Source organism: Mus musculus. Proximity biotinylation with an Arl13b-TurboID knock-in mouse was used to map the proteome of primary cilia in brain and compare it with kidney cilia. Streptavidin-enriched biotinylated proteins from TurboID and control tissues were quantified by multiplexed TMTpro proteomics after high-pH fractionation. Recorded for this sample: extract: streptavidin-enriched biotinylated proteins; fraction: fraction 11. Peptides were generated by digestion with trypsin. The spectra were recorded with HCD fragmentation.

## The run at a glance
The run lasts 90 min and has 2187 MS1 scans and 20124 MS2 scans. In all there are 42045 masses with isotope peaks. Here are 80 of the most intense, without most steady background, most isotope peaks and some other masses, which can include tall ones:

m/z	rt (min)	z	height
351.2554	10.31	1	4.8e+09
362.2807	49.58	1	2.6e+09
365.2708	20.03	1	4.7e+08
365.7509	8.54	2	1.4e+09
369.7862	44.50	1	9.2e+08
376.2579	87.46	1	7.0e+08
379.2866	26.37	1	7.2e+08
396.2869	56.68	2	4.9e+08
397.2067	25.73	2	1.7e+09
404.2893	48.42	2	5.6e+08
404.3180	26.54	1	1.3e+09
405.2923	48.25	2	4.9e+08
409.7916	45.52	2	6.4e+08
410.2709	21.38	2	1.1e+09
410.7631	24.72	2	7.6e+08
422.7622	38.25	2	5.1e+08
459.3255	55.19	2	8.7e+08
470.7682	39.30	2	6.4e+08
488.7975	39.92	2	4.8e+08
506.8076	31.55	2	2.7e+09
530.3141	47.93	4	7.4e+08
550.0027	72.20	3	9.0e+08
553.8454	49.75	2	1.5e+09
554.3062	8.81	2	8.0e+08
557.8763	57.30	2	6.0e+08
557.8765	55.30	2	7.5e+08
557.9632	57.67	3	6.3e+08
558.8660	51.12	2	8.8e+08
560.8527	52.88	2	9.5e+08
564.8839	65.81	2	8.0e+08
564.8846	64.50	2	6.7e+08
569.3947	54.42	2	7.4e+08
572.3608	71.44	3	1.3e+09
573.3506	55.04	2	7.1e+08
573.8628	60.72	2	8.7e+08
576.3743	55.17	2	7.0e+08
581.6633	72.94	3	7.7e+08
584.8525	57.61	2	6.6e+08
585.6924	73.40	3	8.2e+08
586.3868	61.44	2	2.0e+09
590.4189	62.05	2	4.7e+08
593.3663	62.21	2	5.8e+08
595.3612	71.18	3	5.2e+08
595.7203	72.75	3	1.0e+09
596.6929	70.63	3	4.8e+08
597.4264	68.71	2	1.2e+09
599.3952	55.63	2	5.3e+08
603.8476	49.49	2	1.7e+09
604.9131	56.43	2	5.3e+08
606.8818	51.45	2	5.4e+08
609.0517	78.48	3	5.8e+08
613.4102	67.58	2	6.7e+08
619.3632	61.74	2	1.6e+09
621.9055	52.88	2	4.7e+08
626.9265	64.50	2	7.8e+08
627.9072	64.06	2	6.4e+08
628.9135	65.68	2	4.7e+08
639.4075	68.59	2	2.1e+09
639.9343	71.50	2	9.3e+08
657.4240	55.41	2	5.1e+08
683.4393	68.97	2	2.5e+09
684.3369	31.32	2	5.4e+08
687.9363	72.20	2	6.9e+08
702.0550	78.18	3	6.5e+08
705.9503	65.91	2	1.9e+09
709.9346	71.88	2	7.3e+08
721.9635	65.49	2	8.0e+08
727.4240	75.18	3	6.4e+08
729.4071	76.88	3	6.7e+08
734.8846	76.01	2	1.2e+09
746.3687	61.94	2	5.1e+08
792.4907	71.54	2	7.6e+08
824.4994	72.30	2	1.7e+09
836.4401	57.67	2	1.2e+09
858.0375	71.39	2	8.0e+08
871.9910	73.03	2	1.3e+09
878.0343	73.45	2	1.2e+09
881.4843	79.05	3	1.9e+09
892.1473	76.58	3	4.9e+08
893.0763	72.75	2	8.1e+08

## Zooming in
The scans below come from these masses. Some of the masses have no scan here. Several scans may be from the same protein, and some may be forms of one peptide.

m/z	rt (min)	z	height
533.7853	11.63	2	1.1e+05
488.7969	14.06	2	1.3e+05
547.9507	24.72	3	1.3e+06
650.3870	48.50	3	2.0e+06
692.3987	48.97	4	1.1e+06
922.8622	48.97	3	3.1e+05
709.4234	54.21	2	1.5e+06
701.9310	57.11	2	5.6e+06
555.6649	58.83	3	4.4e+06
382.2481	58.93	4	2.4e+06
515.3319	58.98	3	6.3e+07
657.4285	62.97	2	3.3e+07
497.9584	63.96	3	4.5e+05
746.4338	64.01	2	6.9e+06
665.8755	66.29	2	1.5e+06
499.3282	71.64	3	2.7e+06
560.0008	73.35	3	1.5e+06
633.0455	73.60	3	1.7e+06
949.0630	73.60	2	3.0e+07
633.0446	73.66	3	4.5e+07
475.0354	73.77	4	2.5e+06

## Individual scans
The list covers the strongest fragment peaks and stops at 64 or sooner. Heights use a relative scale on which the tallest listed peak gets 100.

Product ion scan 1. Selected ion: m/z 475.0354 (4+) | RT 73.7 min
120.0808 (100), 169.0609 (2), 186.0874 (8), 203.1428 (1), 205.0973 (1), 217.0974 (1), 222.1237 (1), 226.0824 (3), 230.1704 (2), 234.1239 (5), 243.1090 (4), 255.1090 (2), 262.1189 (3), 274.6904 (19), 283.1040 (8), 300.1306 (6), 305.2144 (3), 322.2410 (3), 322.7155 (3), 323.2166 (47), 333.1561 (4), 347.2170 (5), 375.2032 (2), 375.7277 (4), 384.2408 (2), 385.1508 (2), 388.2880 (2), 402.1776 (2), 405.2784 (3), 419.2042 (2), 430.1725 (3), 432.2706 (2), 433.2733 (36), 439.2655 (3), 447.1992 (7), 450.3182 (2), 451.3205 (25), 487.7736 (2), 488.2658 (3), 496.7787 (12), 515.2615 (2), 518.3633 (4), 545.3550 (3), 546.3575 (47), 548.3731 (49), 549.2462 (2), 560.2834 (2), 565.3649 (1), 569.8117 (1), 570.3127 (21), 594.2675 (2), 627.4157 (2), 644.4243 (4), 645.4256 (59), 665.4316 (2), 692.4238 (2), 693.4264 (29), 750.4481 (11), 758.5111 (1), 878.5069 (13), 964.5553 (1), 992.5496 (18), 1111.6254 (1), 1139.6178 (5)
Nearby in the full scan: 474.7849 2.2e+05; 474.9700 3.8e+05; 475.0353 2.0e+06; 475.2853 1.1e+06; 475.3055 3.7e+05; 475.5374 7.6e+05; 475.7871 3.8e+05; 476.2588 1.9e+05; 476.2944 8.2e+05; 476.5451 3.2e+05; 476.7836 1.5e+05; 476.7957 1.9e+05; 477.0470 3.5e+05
What each peak is:
* 451.3205 = y1 +K(tmtpro)
* 548.3731 = y2 +P
* 274.6904 = y2 2+
* 645.4256 = y3 +P
* 323.2166 = y3 2+
* 758.5111 = y4 +I
* 433.2733 = b1 +(tmtpro)-Q
* 546.3575 = b2 +I
* 693.4264 = b3 +F
* 750.4481 = b4 +G
* 878.5069 = b5 +Q
* 992.5496 = b6 +N
* 1139.6178 = b7 +F
* 627.4157 = y3-H2O
* 405.2784 = a1
* 518.3633 = a2
* 665.4316 = a3
* 964.5553 = a6
* 1111.6254 = a7
* 186.0874 = internal-GQ
* 205.0973 = internal-FG
* 234.1239 = internal-NF-CO
* 243.1090 = internal-QN
* 262.1189 = internal-NF
* 300.1306 = internal-GQN
* 333.1561 = internal-FGQ
* 375.2032 = internal-NFI
* 447.1992 = internal-FGQN
* 120.0808 = Imm-F
* 305.2144 = tag ion
Sequences that fit:
1. (tmtpro)-QIFGQNFIPPK(tmtpro) (99%)

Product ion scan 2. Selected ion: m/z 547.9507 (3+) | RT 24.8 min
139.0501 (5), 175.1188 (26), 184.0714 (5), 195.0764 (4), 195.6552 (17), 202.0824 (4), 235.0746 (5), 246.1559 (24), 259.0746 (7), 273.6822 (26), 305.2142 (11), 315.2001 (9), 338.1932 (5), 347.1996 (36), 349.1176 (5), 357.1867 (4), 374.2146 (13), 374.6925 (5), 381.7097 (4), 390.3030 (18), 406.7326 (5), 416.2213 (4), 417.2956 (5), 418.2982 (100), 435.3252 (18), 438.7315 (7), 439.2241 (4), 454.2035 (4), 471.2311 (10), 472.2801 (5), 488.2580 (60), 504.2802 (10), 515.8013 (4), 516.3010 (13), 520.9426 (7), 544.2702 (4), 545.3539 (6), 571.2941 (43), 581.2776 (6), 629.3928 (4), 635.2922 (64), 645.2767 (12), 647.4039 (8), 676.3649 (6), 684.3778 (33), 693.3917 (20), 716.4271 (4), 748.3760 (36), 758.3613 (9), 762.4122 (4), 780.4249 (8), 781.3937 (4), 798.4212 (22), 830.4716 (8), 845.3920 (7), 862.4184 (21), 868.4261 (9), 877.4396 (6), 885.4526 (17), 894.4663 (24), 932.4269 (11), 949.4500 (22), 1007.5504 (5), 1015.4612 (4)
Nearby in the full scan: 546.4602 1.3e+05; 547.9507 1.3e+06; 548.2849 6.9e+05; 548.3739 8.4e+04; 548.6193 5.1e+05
What each peak is:
* 175.1188 = y1 +R
* 246.1559 = y2 +A
* 374.2146 = y3 +Q
* 488.2580 = y4 +N
* 635.2922 = y5 +M(ox)
* 748.3760 = y6 +L
* 374.6925 = y6 2+
* 862.4184 = y7 +N
* 949.4500 = y8 +S
* 418.2982 = b1 +(tmtpro)-I
* 693.3917 = b3 +QM(ox)
* 780.4249 = b4 +S
* 894.4663 = b5 +N
* 1007.5504 = b6 +L
* 357.1867 = y3-NH3
* 471.2311 = y4-NH3
* 571.2941 = y5-CH4SO
* 684.3778 = y6-CH4SO
* 798.4212 = y7-CH4SO
* 845.3920 = y7-NH3
* 885.4526 = y8-CH4SO
* 932.4269 = y8-NH3
* 629.3928 = b3-CH4SO
* 676.3649 = b3-NH3
* 716.4271 = b4-CH4SO
* 762.4122 = b4-H2O
* 830.4716 = b5-CH4SO
* 877.4396 = b5-NH3
* 390.3030 = a1
* 184.0714 = internal-SN-H2O
* 202.0824 = internal-SN
* 235.0746 = internal-M(ox)S
* 349.1176 = internal-M(ox)SN
* 305.2142 = tag ion
Sequences that fit:
1. (tmtpro)-IQM(ox)SNLM(ox)NQAR (99%)

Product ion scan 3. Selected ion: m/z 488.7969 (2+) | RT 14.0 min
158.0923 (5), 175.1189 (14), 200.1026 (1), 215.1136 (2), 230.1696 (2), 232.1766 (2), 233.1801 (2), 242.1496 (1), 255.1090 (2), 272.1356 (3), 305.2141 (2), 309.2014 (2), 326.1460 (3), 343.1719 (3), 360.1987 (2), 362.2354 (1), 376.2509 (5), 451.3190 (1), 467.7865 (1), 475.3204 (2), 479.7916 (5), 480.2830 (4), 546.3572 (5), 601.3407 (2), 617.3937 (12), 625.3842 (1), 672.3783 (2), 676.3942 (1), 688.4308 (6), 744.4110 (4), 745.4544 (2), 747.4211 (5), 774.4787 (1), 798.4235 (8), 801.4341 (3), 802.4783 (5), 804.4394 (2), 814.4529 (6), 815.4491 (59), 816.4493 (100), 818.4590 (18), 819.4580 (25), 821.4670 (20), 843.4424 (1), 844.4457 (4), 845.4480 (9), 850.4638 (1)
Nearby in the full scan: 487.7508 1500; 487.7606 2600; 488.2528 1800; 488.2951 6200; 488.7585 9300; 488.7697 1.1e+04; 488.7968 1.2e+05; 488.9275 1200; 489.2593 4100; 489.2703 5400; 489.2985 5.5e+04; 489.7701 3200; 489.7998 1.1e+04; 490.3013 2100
What each peak is:
* 175.1189 = y1 +R
* 360.1987 = y3 +QG
* 362.2354 = b1 +(tmtpro)-G
* 475.3204 = b2 +L
* 546.3572 = b3 +A
* 617.3937 = b4 +A
* 745.4544 = b5 +Q
* 802.4783 = b6 +G
* 158.0923 = y1-NH3
* 215.1136 = y2-NH3
* 343.1719 = y3-NH3
* 774.4787 = a6
* 479.7916 = prec-H2O 2+
* 480.2830 = prec-NH3 2+
* 305.2141 = tag ion
Sequences that fit:
1. (tmtpro)-GLAAQGR (98%)

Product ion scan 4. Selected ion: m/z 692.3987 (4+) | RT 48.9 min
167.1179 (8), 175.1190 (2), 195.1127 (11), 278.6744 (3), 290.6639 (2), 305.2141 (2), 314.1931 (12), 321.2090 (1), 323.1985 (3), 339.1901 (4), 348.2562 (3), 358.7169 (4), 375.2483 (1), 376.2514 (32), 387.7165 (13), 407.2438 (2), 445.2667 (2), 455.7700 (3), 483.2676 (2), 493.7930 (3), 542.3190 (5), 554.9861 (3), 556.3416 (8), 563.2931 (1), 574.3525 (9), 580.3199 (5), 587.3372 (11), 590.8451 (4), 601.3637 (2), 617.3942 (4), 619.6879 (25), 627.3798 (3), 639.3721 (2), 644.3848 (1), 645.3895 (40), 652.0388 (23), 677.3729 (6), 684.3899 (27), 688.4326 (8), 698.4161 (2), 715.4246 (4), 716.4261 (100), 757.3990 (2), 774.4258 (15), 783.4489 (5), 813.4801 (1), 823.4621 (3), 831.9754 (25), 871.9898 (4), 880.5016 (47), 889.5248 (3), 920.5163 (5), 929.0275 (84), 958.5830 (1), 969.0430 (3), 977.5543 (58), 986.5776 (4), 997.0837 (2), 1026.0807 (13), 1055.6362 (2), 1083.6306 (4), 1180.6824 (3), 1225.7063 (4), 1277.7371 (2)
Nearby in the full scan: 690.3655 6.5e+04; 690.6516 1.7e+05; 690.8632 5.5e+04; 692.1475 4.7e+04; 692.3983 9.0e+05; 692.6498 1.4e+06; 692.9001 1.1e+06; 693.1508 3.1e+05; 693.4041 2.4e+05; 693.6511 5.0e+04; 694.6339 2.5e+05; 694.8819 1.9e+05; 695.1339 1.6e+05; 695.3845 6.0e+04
What each peak is:
* 175.1190 = y1 +R
* 483.2676 = y4 +PPN
* 580.3199 = y5 +P
* 290.6639 = y5 2+
* 677.3729 = y6 +P
* 339.1901 = y6 2+
* 774.4258 = y7 +P
* 387.7165 = y7 2+
* 1225.7063 = y12
* 783.4489 = y15 2+ +PSR
* 831.9754 = y16 2+ +P
* 554.9861 = y16 3+
* 880.5016 = y17 2+ +P
* 587.3372 = y17 3+
* 929.0275 = y18 2+ +P
* 619.6879 = y18 3+
* 977.5543 = y19 2+ +P
* 652.0388 = y19 3+
* 1026.0807 = y20 2+ +P
* 684.3899 = y20 3+
* 376.2514 = b1 +(tmtpro)-A
* 574.3525 = b3 +PT
* 645.3895 = b4 +A
* 716.4261 = b5 +A
* 813.4801 = b6 +P
* 997.0837 = b18 2+
* 563.2931 = y5-NH3
* 757.3990 = y7-NH3
* 823.4621 = y16-NH3 2+
* 871.9898 = y17-NH3 2+
* 920.5163 = y18-NH3 2+
* 969.0430 = y19-NH3 2+
* 556.3416 = b3-H2O
* 627.3798 = b4-H2O
* 698.4161 = b5-H2O
* 348.2562 = a1
* 617.3942 = a4
* 688.4326 = a5
* 167.1179 = internal-PP-CO
* 195.1127 = internal-PP
* 305.2141 = tag ion
Sequences that fit:
1. (tmtpro)-APTAAPPPPPPSRPGVVVPPPPPNR (99%)

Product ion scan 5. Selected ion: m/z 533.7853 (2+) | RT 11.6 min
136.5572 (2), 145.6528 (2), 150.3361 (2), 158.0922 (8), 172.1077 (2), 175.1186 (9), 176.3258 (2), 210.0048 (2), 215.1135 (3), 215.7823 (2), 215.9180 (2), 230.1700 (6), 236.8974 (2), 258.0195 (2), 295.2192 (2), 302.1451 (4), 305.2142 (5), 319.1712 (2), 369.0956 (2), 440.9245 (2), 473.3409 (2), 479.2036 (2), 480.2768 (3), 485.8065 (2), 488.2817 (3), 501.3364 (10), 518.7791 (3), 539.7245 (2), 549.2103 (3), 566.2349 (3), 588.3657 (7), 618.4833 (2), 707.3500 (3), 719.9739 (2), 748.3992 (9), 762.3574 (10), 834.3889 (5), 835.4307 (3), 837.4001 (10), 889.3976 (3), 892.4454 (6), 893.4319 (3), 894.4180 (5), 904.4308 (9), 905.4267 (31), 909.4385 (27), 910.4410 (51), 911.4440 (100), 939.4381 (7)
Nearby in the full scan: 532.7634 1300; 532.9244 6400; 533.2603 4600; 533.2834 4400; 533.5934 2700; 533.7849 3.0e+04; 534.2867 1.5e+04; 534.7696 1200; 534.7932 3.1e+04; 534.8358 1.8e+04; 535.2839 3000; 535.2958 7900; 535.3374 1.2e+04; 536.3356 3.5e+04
What each peak is:
* 175.1186 = y1 +R
* 319.1712 = y3 +SG
* 479.2036 = y4 +C(cam)
* 566.2349 = y5 +S
* 501.3364 = b2 +(tmtpro)-PV
* 588.3657 = b3 +S
* 748.3992 = b4 +C(cam)
* 835.4307 = b5 +S
* 892.4454 = b6 +G
* 158.0922 = y1-NH3
* 215.1135 = y2-NH3
* 302.1451 = y3-NH3
* 549.2103 = y5-NH3
* 473.3409 = a2
* 305.2142 = tag ion
Sequences that fit:
1. (tmtpro)-PVSC(cam)SGR (98%)

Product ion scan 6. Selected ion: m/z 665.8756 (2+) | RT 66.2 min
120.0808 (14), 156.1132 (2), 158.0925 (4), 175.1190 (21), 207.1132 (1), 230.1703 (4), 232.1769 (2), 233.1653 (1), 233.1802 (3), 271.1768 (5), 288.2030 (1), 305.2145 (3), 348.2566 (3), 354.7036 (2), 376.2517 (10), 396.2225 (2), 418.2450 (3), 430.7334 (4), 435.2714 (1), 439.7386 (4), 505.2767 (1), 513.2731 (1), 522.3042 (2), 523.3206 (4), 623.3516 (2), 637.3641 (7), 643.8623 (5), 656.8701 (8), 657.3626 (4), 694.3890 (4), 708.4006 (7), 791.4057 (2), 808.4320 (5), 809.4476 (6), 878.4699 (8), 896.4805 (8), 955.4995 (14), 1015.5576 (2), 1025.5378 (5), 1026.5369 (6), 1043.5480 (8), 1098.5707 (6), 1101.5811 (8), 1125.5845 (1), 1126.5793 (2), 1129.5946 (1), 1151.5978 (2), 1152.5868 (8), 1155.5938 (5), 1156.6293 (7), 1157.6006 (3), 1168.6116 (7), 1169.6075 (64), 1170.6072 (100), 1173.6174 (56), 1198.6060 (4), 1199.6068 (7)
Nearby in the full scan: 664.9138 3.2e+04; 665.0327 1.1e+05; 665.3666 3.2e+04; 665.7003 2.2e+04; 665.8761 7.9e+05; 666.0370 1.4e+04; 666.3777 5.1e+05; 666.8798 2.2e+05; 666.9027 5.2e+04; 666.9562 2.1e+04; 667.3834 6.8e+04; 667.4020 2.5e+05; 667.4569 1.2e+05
What each peak is:
* 175.1190 = y1 +R
* 288.2030 = y2 +L
* 435.2714 = y3 +F
* 522.3042 = y4 +S
* 623.3516 = y5 +T
* 694.3890 = y6 +A
* 808.4320 = y7 +N
* 955.4995 = y8 +F
* 376.2517 = b1 +(tmtpro)-A
* 523.3206 = b2 +F
* 637.3641 = b3 +N
* 708.4006 = b4 +A
* 809.4476 = b5 +T
* 896.4805 = b6 +S
* 1043.5480 = b7 +F
* 1156.6293 = b8 +L
* 158.0925 = y1-NH3
* 271.1768 = y2-NH3
* 418.2450 = y3-NH3
* 505.2767 = y4-NH3
* 791.4057 = y7-NH3
* 878.4699 = b6-H2O
* 1025.5378 = b7-H2O
* 348.2566 = a1
* 1015.5576 = a7
* 656.8701 = prec-H2O 2+
* 657.3626 = prec-NH3 2+
* 120.0808 = Imm-F
* 305.2145 = tag ion
* 1026.5369 = b7-H2O M+1
Sequences that fit:
1. (tmtpro)-AFNATSFLR (99%)

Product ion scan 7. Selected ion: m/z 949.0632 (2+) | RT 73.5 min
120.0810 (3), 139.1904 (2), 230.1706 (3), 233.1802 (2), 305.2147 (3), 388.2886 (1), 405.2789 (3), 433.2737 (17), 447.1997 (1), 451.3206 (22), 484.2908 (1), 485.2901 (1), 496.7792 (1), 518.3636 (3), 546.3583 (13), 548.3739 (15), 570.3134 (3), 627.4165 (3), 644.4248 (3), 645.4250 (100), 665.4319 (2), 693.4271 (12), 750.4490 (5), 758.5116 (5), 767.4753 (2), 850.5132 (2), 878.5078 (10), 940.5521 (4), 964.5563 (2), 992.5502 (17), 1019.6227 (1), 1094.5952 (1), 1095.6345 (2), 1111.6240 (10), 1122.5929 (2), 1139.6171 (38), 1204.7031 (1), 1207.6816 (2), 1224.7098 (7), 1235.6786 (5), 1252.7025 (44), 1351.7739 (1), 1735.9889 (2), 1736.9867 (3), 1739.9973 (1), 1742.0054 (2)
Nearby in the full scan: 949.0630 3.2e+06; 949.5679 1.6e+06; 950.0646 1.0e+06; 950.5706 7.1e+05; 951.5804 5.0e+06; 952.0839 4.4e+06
The same neutral mass as scan 1, in a different charge state and at about the same time. Recurring here: scan 1's b4, b5, b6, b7, y1, y2, y3 and y4.
What each peak is:
* 451.3206 = y1 +K(tmtpro)
* 548.3739 = y2 +P
* 645.4250 = y3 +P
* 758.5116 = y4 +I
* 1019.6227 = y6 +NF
* 1204.7031 = y8 +GQ
* 1351.7739 = y9 +F
* 433.2737 = b1 +(tmtpro)-Q
* 546.3583 = b2 +I
* 693.4271 = b3 +F
* 750.4490 = b4 +G
* 878.5078 = b5 +Q
* 992.5502 = b6 +N
* 1139.6171 = b7 +F
* 1252.7025 = b8 +I
* 627.4165 = y3-H2O
* 1122.5929 = b7-NH3
* 1235.6786 = b8-NH3
* 405.2789 = a1
* 518.3636 = a2
* 665.4319 = a3
* 850.5132 = a5
* 964.5563 = a6
* 1111.6240 = a7
* 1224.7098 = a8
* 940.5521 = prec-NH3 2+
* 447.1997 = internal-FGQN
* 120.0810 = Imm-F
* 305.2147 = tag ion
Sequences that fit:
1. (tmtpro)-QIFGQNFIPPK(tmtpro) (99%)

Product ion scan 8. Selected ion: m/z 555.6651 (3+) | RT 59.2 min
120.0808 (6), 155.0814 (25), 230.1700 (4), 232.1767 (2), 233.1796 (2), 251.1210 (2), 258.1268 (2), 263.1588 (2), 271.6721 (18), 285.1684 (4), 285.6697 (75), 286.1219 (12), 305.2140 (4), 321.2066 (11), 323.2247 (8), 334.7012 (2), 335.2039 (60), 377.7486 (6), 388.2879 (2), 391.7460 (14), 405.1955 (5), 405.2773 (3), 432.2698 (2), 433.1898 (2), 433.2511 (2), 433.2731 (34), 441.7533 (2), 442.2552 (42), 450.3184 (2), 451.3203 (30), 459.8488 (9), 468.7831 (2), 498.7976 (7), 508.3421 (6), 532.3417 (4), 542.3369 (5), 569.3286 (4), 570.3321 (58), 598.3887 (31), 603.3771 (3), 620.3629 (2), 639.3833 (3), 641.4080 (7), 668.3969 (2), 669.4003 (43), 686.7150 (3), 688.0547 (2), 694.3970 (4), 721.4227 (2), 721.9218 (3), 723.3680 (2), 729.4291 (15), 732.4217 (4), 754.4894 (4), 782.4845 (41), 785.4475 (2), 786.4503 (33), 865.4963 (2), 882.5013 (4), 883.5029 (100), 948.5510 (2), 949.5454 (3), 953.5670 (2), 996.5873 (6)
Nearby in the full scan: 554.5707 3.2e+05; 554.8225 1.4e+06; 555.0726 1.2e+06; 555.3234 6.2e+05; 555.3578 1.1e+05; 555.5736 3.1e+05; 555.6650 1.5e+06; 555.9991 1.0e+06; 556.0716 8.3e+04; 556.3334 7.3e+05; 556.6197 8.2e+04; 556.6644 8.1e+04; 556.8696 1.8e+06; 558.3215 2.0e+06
What each peak is:
* 451.3203 = y1 +K(tmtpro)
* 598.3887 = y2 +F
* 729.4291 = y3 +M
* 786.4503 = y4 +G
* 883.5029 = y5 +P
* 442.2552 = y5 2+
* 996.5873 = y6 +I
* 498.7976 = y6 2+
* 433.2731 = b1 +(tmtpro)-Q
* 570.3321 = b2 +H
* 285.6697 = b2 2+
* 669.4003 = b3 +V
* 335.2039 = b3 2+
* 782.4845 = b4 +I
* 391.7460 = b4 2+
* 468.7831 = b6 2+ +PG
* 405.2773 = a1
* 542.3369 = a2
* 641.4080 = a3
* 754.4894 = a4
* 155.0814 = internal-PG
* 286.1219 = internal-PGM
* 433.1898 = internal-PGMF
* 120.0808 = Imm-F
* 305.2140 = tag ion
Sequences that fit:
1. (tmtpro)-QHVIPGMFK(tmtpro) (99%)

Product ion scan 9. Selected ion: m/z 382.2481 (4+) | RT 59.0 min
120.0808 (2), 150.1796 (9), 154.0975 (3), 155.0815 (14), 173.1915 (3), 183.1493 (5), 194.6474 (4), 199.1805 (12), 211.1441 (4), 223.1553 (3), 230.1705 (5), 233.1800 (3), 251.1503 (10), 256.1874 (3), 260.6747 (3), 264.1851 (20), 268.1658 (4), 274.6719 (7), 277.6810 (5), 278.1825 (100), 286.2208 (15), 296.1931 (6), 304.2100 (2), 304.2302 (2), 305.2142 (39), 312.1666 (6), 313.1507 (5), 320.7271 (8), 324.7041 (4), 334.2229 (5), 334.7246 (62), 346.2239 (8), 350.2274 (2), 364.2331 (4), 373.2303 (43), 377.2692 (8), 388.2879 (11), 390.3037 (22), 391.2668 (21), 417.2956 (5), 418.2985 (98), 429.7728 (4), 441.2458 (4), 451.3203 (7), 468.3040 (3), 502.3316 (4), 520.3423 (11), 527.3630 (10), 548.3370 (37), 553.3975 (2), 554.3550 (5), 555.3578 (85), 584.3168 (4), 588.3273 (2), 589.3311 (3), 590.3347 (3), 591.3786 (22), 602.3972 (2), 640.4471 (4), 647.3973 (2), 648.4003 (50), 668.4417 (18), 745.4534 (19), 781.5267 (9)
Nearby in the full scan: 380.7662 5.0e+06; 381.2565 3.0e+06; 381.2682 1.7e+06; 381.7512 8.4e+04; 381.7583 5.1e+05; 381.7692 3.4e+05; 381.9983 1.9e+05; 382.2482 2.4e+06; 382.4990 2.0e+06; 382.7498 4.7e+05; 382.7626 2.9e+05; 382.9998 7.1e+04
What each peak is:
* 451.3203 = y1 +K(tmtpro)
* 520.3423 = y2 +S(-h2o)
* 260.6747 = y2 2+
* 591.3786 = y3 +A
* 296.1931 = y3 2+
* 648.4003 = y4 +G
* 324.7041 = y4 2+
* 745.4534 = y5 +P
* 373.2303 = y5 2+
* 429.7728 = y6 2+ +L
* 418.2985 = b1 +(tmtpro)-L
* 555.3578 = b2 +H
* 278.1825 = b2 2+
* 668.4417 = b3 +L
* 334.7246 = b3 2+
* 781.5267 = b4 +L
* 391.2668 = b4 2+
* 468.3040 = b6 2+ +PG
* 502.3316 = y2-H2O
* 390.3037 = a1
* 527.3630 = a2
* 640.4471 = a3
* 155.0815 = internal-PG
* 183.1493 = internal-LP-CO
* 211.1441 = internal-LP
* 223.1553 = internal-HL-CO
* 251.1503 = internal-HL
* 268.1658 = internal-LPG
* 364.2331 = internal-HLL
* 305.2142 = tag ion
Sequences that fit:
1. (tmtpro)-LHLLPGAS(-h2o)K(tmtpro) (90%)

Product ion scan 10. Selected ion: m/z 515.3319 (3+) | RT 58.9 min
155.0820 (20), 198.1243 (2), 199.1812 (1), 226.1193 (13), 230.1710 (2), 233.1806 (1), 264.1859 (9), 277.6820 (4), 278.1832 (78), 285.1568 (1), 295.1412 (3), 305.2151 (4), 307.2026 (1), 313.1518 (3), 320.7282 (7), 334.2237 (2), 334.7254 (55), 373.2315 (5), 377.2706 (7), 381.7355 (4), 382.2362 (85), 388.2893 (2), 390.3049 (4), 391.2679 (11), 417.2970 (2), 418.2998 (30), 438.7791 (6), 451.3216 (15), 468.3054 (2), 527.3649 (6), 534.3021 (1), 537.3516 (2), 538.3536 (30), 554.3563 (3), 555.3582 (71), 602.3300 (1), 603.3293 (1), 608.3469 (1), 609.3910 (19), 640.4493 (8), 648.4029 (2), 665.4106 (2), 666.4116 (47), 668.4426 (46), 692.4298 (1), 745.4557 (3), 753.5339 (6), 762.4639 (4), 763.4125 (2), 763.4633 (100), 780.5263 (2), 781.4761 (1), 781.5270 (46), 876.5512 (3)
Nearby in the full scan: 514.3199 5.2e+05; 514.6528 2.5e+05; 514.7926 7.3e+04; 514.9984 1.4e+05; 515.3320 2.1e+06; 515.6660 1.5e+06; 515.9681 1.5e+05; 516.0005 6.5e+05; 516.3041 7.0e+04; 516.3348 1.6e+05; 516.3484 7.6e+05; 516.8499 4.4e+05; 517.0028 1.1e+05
Against scan 9, the neutral mass is about 18.01 Da heavier. Recurring here: scan 9's b2, b2 2+, b3, b3 2+, b4, b4 2+, b6 2+ and y1. Moved by the same mass, divided by the ion's charge: scan 9's y2 to 538.3536, y3 to 609.3910, y4 to 666.4116, y5 to 763.4633, y5 2+ to 382.2362.
What each peak is:
* 451.3216 = y1 +K(tmtpro)
* 538.3536 = y2 +S
* 609.3910 = y3 +A
* 666.4116 = y4 +G
* 763.4633 = y5 +P
* 382.2362 = y5 2+
* 876.5512 = y6 +L
* 438.7791 = y6 2+
* 418.2998 = b1 +(tmtpro)-L
* 555.3582 = b2 +H
* 278.1832 = b2 2+
* 668.4426 = b3 +L
* 334.7254 = b3 2+
* 781.5270 = b4 +L
* 391.2679 = b4 2+
* 468.3054 = b6 2+ +PG
* 648.4029 = y4-H2O
* 745.4557 = y5-H2O
* 373.2315 = y5-H2O 2+
* 537.3516 = b2-H2O
* 390.3049 = a1
* 527.3649 = a2
* 640.4493 = a3
* 753.5339 = a4
* 155.0820 = internal-PG
* 226.1193 = internal-PGA
* 313.1518 = internal-PGAS
* 305.2151 = tag ion
Sequences that fit:
1. (tmtpro)-LHLLPGASK(tmtpro) (99%)

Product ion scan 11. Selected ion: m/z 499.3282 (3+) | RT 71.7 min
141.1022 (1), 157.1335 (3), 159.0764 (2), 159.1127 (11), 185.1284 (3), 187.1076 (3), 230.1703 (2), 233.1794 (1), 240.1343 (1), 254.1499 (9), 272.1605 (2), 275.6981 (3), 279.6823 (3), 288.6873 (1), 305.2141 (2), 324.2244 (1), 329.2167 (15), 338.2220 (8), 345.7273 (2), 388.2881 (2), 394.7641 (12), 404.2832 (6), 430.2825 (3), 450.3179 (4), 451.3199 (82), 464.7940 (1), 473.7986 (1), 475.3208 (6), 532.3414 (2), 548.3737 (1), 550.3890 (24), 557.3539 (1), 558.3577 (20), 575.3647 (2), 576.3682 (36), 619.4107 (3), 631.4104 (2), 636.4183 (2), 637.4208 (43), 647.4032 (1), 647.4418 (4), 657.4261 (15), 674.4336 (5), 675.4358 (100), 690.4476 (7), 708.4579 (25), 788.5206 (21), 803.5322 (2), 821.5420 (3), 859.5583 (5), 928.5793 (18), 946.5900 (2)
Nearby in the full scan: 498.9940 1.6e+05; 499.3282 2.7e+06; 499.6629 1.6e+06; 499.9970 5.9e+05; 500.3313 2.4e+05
What each peak is:
* 451.3199 = y1 +K(tmtpro)
* 550.3890 = y2 +V
* 275.6981 = y2 2+
* 637.4208 = y3 +S
* 708.4579 = y4 +A
* 821.5420 = y5 +L
* 404.2832 = b1 +(tmtpro)-V
* 475.3208 = b2 +A
* 576.3682 = b3 +T
* 675.4358 = b4 +V
* 788.5206 = b5 +L
* 859.5583 = b6 +A
* 946.5900 = b7 +S
* 619.4107 = y3-H2O
* 690.4476 = y4-H2O
* 345.7273 = y4-H2O 2+
* 803.5322 = y5-H2O
* 558.3577 = b3-H2O
* 657.4261 = b4-H2O
* 928.5793 = b7-H2O
* 548.3737 = a3
* 647.4418 = a4
* 157.1335 = internal-LA-CO
* 159.0764 = internal-AS
* 159.1127 = internal-SV-CO
* 185.1284 = internal-LA
* 187.1076 = internal-SV
* 254.1499 = internal-ATV-H2O
* 272.1605 = internal-ATV
* 305.2141 = tag ion
Sequences that fit:
1. (tmtpro)-VATVLASVK(tmtpro) (99%)

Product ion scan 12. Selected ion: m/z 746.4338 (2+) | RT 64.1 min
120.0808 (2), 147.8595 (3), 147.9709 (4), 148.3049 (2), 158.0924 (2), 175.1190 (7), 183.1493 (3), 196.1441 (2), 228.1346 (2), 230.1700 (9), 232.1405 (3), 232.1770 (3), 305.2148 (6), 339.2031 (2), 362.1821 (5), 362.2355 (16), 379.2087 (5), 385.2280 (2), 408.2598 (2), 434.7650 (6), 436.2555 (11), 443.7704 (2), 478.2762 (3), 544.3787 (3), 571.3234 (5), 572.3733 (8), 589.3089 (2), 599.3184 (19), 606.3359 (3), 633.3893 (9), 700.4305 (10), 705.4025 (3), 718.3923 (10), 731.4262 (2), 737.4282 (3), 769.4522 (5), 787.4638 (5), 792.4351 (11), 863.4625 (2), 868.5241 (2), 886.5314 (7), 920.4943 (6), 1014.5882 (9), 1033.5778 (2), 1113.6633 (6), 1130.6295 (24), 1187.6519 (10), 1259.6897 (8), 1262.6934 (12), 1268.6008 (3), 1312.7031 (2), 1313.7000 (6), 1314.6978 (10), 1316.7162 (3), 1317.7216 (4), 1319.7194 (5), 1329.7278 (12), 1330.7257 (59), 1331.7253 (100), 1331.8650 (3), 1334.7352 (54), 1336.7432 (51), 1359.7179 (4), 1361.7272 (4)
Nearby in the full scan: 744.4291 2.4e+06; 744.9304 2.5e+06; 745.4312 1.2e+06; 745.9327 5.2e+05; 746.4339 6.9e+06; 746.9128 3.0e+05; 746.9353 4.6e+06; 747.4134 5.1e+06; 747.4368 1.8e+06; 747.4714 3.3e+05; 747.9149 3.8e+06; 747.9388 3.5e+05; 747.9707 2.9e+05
What each peak is:
* 175.1190 = y1 +R
* 232.1405 = y2 +G
* 379.2087 = y3 +F
* 478.2762 = y4 +V
* 606.3359 = y5 +Q
* 705.4025 = y6 +V
* 792.4351 = y7 +S
* 920.4943 = y8 +Q
* 1033.5778 = y9 +L
* 1130.6295 = y10 +P
* 362.2355 = b1 +(tmtpro)-G
* 572.3733 = b3 +PL
* 700.4305 = b4 +Q
* 787.4638 = b5 +S
* 886.5314 = b6 +V
* 1014.5882 = b7 +Q
* 1113.6633 = b8 +V
* 158.0924 = y1-NH3
* 362.1821 = y3-NH3
* 589.3089 = y5-NH3
* 769.4522 = b5-H2O
* 868.5241 = b6-H2O
* 544.3787 = a3
* 737.4282 = prec-H2O 2+
* 339.2031 = internal-PLQ
* 120.0808 = Imm-F
* 305.2148 = tag ion
Sequences that fit:
1. (tmtpro)-GPLQSVQVFGR (99%)

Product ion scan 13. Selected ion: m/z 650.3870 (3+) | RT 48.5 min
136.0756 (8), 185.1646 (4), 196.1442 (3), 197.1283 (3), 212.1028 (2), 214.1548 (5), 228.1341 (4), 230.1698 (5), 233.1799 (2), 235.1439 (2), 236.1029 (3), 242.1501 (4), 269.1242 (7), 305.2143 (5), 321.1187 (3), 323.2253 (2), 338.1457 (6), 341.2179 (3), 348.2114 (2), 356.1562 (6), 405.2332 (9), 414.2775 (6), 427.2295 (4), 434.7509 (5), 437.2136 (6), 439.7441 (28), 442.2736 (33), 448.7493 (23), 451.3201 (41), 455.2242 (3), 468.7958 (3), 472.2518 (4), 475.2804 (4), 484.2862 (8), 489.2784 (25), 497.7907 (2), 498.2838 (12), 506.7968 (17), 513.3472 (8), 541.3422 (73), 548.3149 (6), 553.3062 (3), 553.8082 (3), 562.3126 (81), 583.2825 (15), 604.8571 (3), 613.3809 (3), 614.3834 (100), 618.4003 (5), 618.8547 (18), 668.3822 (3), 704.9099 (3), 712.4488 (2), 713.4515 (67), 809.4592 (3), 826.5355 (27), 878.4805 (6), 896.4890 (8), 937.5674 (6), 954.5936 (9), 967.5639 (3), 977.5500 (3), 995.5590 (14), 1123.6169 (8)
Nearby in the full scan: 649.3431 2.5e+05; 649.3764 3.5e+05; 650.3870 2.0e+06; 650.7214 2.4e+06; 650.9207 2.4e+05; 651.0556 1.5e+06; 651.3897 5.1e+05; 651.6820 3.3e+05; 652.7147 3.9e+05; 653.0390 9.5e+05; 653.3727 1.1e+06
What each peak is:
* 451.3201 = y1 +K(tmtpro)
* 614.3834 = y2 +Y
* 713.4515 = y3 +V
* 826.5355 = y4 +I
* 954.5936 = y5 +Q
* 704.9099 = y11 2+
* 442.2736 = b1 +(tmtpro)-H
* 541.3422 = b2 +V
* 348.2114 = b4 2+ +PG
* 809.4592 = b6 +GG
* 405.2332 = b6 2+
* 896.4890 = b7 +S
* 448.7493 = b7 2+
* 995.5590 = b8 +V
* 498.2838 = b8 2+
* 1123.6169 = b9 +Q
* 562.3126 = b9 2+
* 618.8547 = b10 2+ +I
* 668.3822 = b11 2+ +V
* 937.5674 = y5-NH3
* 878.4805 = b7-H2O
* 439.7441 = b7-H2O 2+
* 977.5500 = b8-H2O
* 489.2784 = b8-H2O 2+
* 553.3062 = b9-H2O 2+
* 414.2775 = a1
* 513.3472 = a2
* 967.5639 = a8
* 197.1283 = internal-VP
* 212.1028 = internal-PGG
* 214.1548 = internal-QI-CO
* 228.1341 = internal-VQ
* 242.1501 = internal-QI
* 269.1242 = internal-PGGG
* 341.2179 = internal-VQI
* 356.1562 = internal-PGGGS
* 455.2242 = internal-PGGGSV
* 136.0756 = Imm-Y
* 305.2143 = tag ion
* 553.8082 = b9-H2O 2+ M+1
Sequences that fit:
1. (tmtpro)-HVPGGGSVQIVYK(tmtpro) (99%)

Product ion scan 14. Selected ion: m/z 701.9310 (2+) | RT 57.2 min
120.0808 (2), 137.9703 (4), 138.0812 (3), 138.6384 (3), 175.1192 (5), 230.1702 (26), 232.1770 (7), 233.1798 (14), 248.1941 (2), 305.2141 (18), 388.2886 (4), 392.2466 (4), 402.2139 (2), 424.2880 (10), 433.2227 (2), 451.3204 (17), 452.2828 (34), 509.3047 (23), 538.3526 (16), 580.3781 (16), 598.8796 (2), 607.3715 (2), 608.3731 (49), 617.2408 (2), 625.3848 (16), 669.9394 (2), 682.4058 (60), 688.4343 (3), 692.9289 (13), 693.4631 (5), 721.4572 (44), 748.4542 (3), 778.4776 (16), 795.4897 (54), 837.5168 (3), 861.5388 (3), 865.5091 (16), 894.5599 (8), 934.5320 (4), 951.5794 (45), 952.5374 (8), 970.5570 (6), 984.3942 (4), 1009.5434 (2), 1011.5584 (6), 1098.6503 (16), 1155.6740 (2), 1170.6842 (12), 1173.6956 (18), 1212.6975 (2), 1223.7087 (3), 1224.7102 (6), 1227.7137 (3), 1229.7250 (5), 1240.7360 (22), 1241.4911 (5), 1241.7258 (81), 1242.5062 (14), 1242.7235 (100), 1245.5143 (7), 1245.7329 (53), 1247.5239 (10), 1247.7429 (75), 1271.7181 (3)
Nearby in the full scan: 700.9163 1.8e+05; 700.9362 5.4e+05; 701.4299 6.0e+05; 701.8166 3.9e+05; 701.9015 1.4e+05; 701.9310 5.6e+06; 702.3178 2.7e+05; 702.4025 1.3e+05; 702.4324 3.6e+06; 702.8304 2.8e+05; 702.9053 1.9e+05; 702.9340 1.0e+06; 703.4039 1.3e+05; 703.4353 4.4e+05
What each peak is:
* 451.3204 = y1 +K(tmtpro)
* 538.3526 = y2 +S
* 625.3848 = y3 +S
* 682.4058 = y4 +G
* 795.4897 = y5 +L
* 894.5599 = y6 +V
* 951.5794 = y7 +G
* 452.2828 = b1 +(tmtpro)-F
* 509.3047 = b2 +G
* 608.3731 = b3 +V
* 721.4572 = b4 +L
* 778.4776 = b5 +G
* 865.5091 = b6 +S
* 952.5374 = b7 +S
* 607.3715 = y3-H2O
* 934.5320 = b7-H2O
* 424.2880 = a1
* 580.3781 = a3
* 693.4631 = a4
* 837.5168 = a6
* 692.9289 = prec-H2O 2+
* 120.0808 = Imm-F
* 305.2141 = tag ion
Sequences that fit:
1. (tmtpro)-FGVLGSSK(tmtpro) (99%)

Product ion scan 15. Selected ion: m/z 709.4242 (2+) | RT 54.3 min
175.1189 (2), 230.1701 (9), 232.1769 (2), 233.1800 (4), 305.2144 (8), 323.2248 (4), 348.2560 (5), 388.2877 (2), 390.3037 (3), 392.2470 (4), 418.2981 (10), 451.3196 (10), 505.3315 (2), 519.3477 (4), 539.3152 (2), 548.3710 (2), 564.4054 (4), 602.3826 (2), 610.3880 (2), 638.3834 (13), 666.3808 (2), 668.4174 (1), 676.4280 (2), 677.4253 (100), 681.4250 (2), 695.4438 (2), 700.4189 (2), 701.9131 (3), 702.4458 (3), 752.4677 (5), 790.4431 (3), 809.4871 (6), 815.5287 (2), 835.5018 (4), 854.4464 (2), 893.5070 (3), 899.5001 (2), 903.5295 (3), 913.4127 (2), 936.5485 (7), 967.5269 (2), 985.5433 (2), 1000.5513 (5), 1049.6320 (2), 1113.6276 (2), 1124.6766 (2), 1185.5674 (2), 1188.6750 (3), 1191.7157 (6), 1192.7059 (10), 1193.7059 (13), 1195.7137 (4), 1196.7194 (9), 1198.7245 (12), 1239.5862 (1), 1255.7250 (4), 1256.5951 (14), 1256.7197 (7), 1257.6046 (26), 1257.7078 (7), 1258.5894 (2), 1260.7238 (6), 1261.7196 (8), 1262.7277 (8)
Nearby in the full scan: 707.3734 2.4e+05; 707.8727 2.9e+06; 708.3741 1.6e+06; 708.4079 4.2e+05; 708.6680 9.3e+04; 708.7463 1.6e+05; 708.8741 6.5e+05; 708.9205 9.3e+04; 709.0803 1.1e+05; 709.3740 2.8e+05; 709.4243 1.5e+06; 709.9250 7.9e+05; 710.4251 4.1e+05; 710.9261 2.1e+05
What each peak is:
* 451.3196 = y1 +K(tmtpro)
* 564.4054 = y2 +L
* 695.4438 = y3 +M
* 752.4677 = y4 +G
* 899.5001 = y5 +M(ox)
* 1000.5513 = y6 +T
* 418.2981 = b1 +(tmtpro)-L
* 519.3477 = b2 +T
* 666.3808 = b3 +M(ox)
* 854.4464 = b5 +GM
* 967.5269 = b6 +L
* 835.5018 = y5-CH4SO
* 936.5485 = y6-CH4SO
* 602.3826 = b3-CH4SO
* 790.4431 = b5-CH4SO
* 903.5295 = b6-CH4SO
* 390.3037 = a1
* 638.3834 = a3
* 677.4253 = prec-CH4SO 2+
* 700.4189 = prec-H2O 2+
* 305.2144 = tag ion
Sequences that fit:
1. (tmtpro)-LTM(ox)GMLK(tmtpro) (99%)

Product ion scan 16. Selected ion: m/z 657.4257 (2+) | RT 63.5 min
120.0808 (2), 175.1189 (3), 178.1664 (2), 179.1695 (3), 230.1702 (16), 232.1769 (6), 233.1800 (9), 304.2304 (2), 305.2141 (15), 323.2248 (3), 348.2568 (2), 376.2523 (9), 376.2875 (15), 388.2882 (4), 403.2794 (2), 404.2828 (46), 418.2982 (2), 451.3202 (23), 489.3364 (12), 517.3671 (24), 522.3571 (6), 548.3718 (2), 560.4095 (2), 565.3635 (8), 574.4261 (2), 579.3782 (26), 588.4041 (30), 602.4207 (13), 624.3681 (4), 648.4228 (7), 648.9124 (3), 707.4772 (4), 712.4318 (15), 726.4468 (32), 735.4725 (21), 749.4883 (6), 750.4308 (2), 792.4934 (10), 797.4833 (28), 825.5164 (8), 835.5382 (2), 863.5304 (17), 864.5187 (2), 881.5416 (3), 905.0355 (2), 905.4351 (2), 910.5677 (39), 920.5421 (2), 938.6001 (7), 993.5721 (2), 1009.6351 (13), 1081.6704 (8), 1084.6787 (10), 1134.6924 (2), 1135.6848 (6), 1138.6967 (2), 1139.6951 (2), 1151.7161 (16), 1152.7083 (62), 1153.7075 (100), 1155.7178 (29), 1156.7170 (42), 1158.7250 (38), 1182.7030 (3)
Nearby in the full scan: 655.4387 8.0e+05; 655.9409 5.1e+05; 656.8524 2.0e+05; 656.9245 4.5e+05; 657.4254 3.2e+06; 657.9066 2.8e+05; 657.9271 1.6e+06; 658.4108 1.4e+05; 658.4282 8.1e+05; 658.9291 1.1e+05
What each peak is:
* 451.3202 = y1 +K(tmtpro)
* 522.3571 = y2 +A
* 579.3782 = y3 +G
* 726.4468 = y4 +F
* 797.4833 = y5 +A
* 910.5677 = y6 +L
* 404.2828 = b1 +(tmtpro)-V
* 517.3671 = b2 +L
* 588.4041 = b3 +A
* 735.4725 = b4 +F
* 792.4934 = b5 +G
* 863.5304 = b6 +A
* 376.2875 = a1
* 560.4095 = a3
* 707.4772 = a4
* 835.5382 = a6
* 648.4228 = prec-H2O 2+
* 648.9124 = prec-NH3 2+
* 120.0808 = Imm-F
* 305.2141 = tag ion
Sequences that fit:
1. (tmtpro)-VLAFGAK(tmtpro) (99%)

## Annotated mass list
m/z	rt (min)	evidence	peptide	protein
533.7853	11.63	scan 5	(tmtpro)-PVSC(cam)SGR	Wasl
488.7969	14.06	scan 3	(tmtpro)-GLAAQGR	Aldoc
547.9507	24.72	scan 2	(tmtpro)-IQM(ox)SNLM(ox)NQAR	Atp6v1e1
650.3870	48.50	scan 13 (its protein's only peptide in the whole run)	(tmtpro)-HVPGGGSVQIVYK(tmtpro)	Mapt (rests on one peptide)
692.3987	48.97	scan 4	(tmtpro)-APTAAPPPPPPSRPGVVVPPPPPNR	Wasl
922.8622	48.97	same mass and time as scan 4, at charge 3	(tmtpro)-APTAAPPPPPPSRPGVVVPPPPPNR	Wasl
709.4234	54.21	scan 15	(tmtpro)-LTM(ox)GMLK(tmtpro)	Srcin1
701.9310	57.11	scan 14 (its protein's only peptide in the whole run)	(tmtpro)-FGVLGSSK(tmtpro)	Agpat3 (rests on one peptide)
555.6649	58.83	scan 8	(tmtpro)-QHVIPGMFK(tmtpro)	Aco1
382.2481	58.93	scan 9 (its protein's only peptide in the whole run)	(tmtpro)-LHLLPGAS(-h2o)K(tmtpro)	Rph3a (or a close relative) (rests on one peptide)
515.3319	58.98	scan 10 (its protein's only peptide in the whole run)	(tmtpro)-LHLLPGASK(tmtpro)	Rph3a (or a close relative) (rests on one peptide)
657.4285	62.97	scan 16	(tmtpro)-VLAFGAK(tmtpro)	Tmem214
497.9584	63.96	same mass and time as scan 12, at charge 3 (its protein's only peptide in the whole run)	(tmtpro)-GPLQSVQVFGR	Rps16 (rests on one peptide)
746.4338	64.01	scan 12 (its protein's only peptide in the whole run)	(tmtpro)-GPLQSVQVFGR	Rps16 (rests on one peptide)
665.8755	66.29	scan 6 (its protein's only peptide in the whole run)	(tmtpro)-AFNATSFLR	Pnck (rests on one peptide)
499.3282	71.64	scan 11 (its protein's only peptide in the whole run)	(tmtpro)-VATVLASVK(tmtpro)	Caskin1 (rests on one peptide)
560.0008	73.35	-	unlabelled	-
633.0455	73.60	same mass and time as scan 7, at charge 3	(tmtpro)-QIFGQNFIPPK(tmtpro)	Atp2b2
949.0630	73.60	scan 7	(tmtpro)-QIFGQNFIPPK(tmtpro)	Atp2b2
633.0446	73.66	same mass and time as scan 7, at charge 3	(tmtpro)-QIFGQNFIPPK(tmtpro)	Atp2b2
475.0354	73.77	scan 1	(tmtpro)-QIFGQNFIPPK(tmtpro)	Atp2b2

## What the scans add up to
- Scans 4 and 5: 2 peptides of Actin nucleation-promoting factor WASL (Wasl, Q91YD9). These scans cover residues 314-338 and 424-430 of its 501 residues.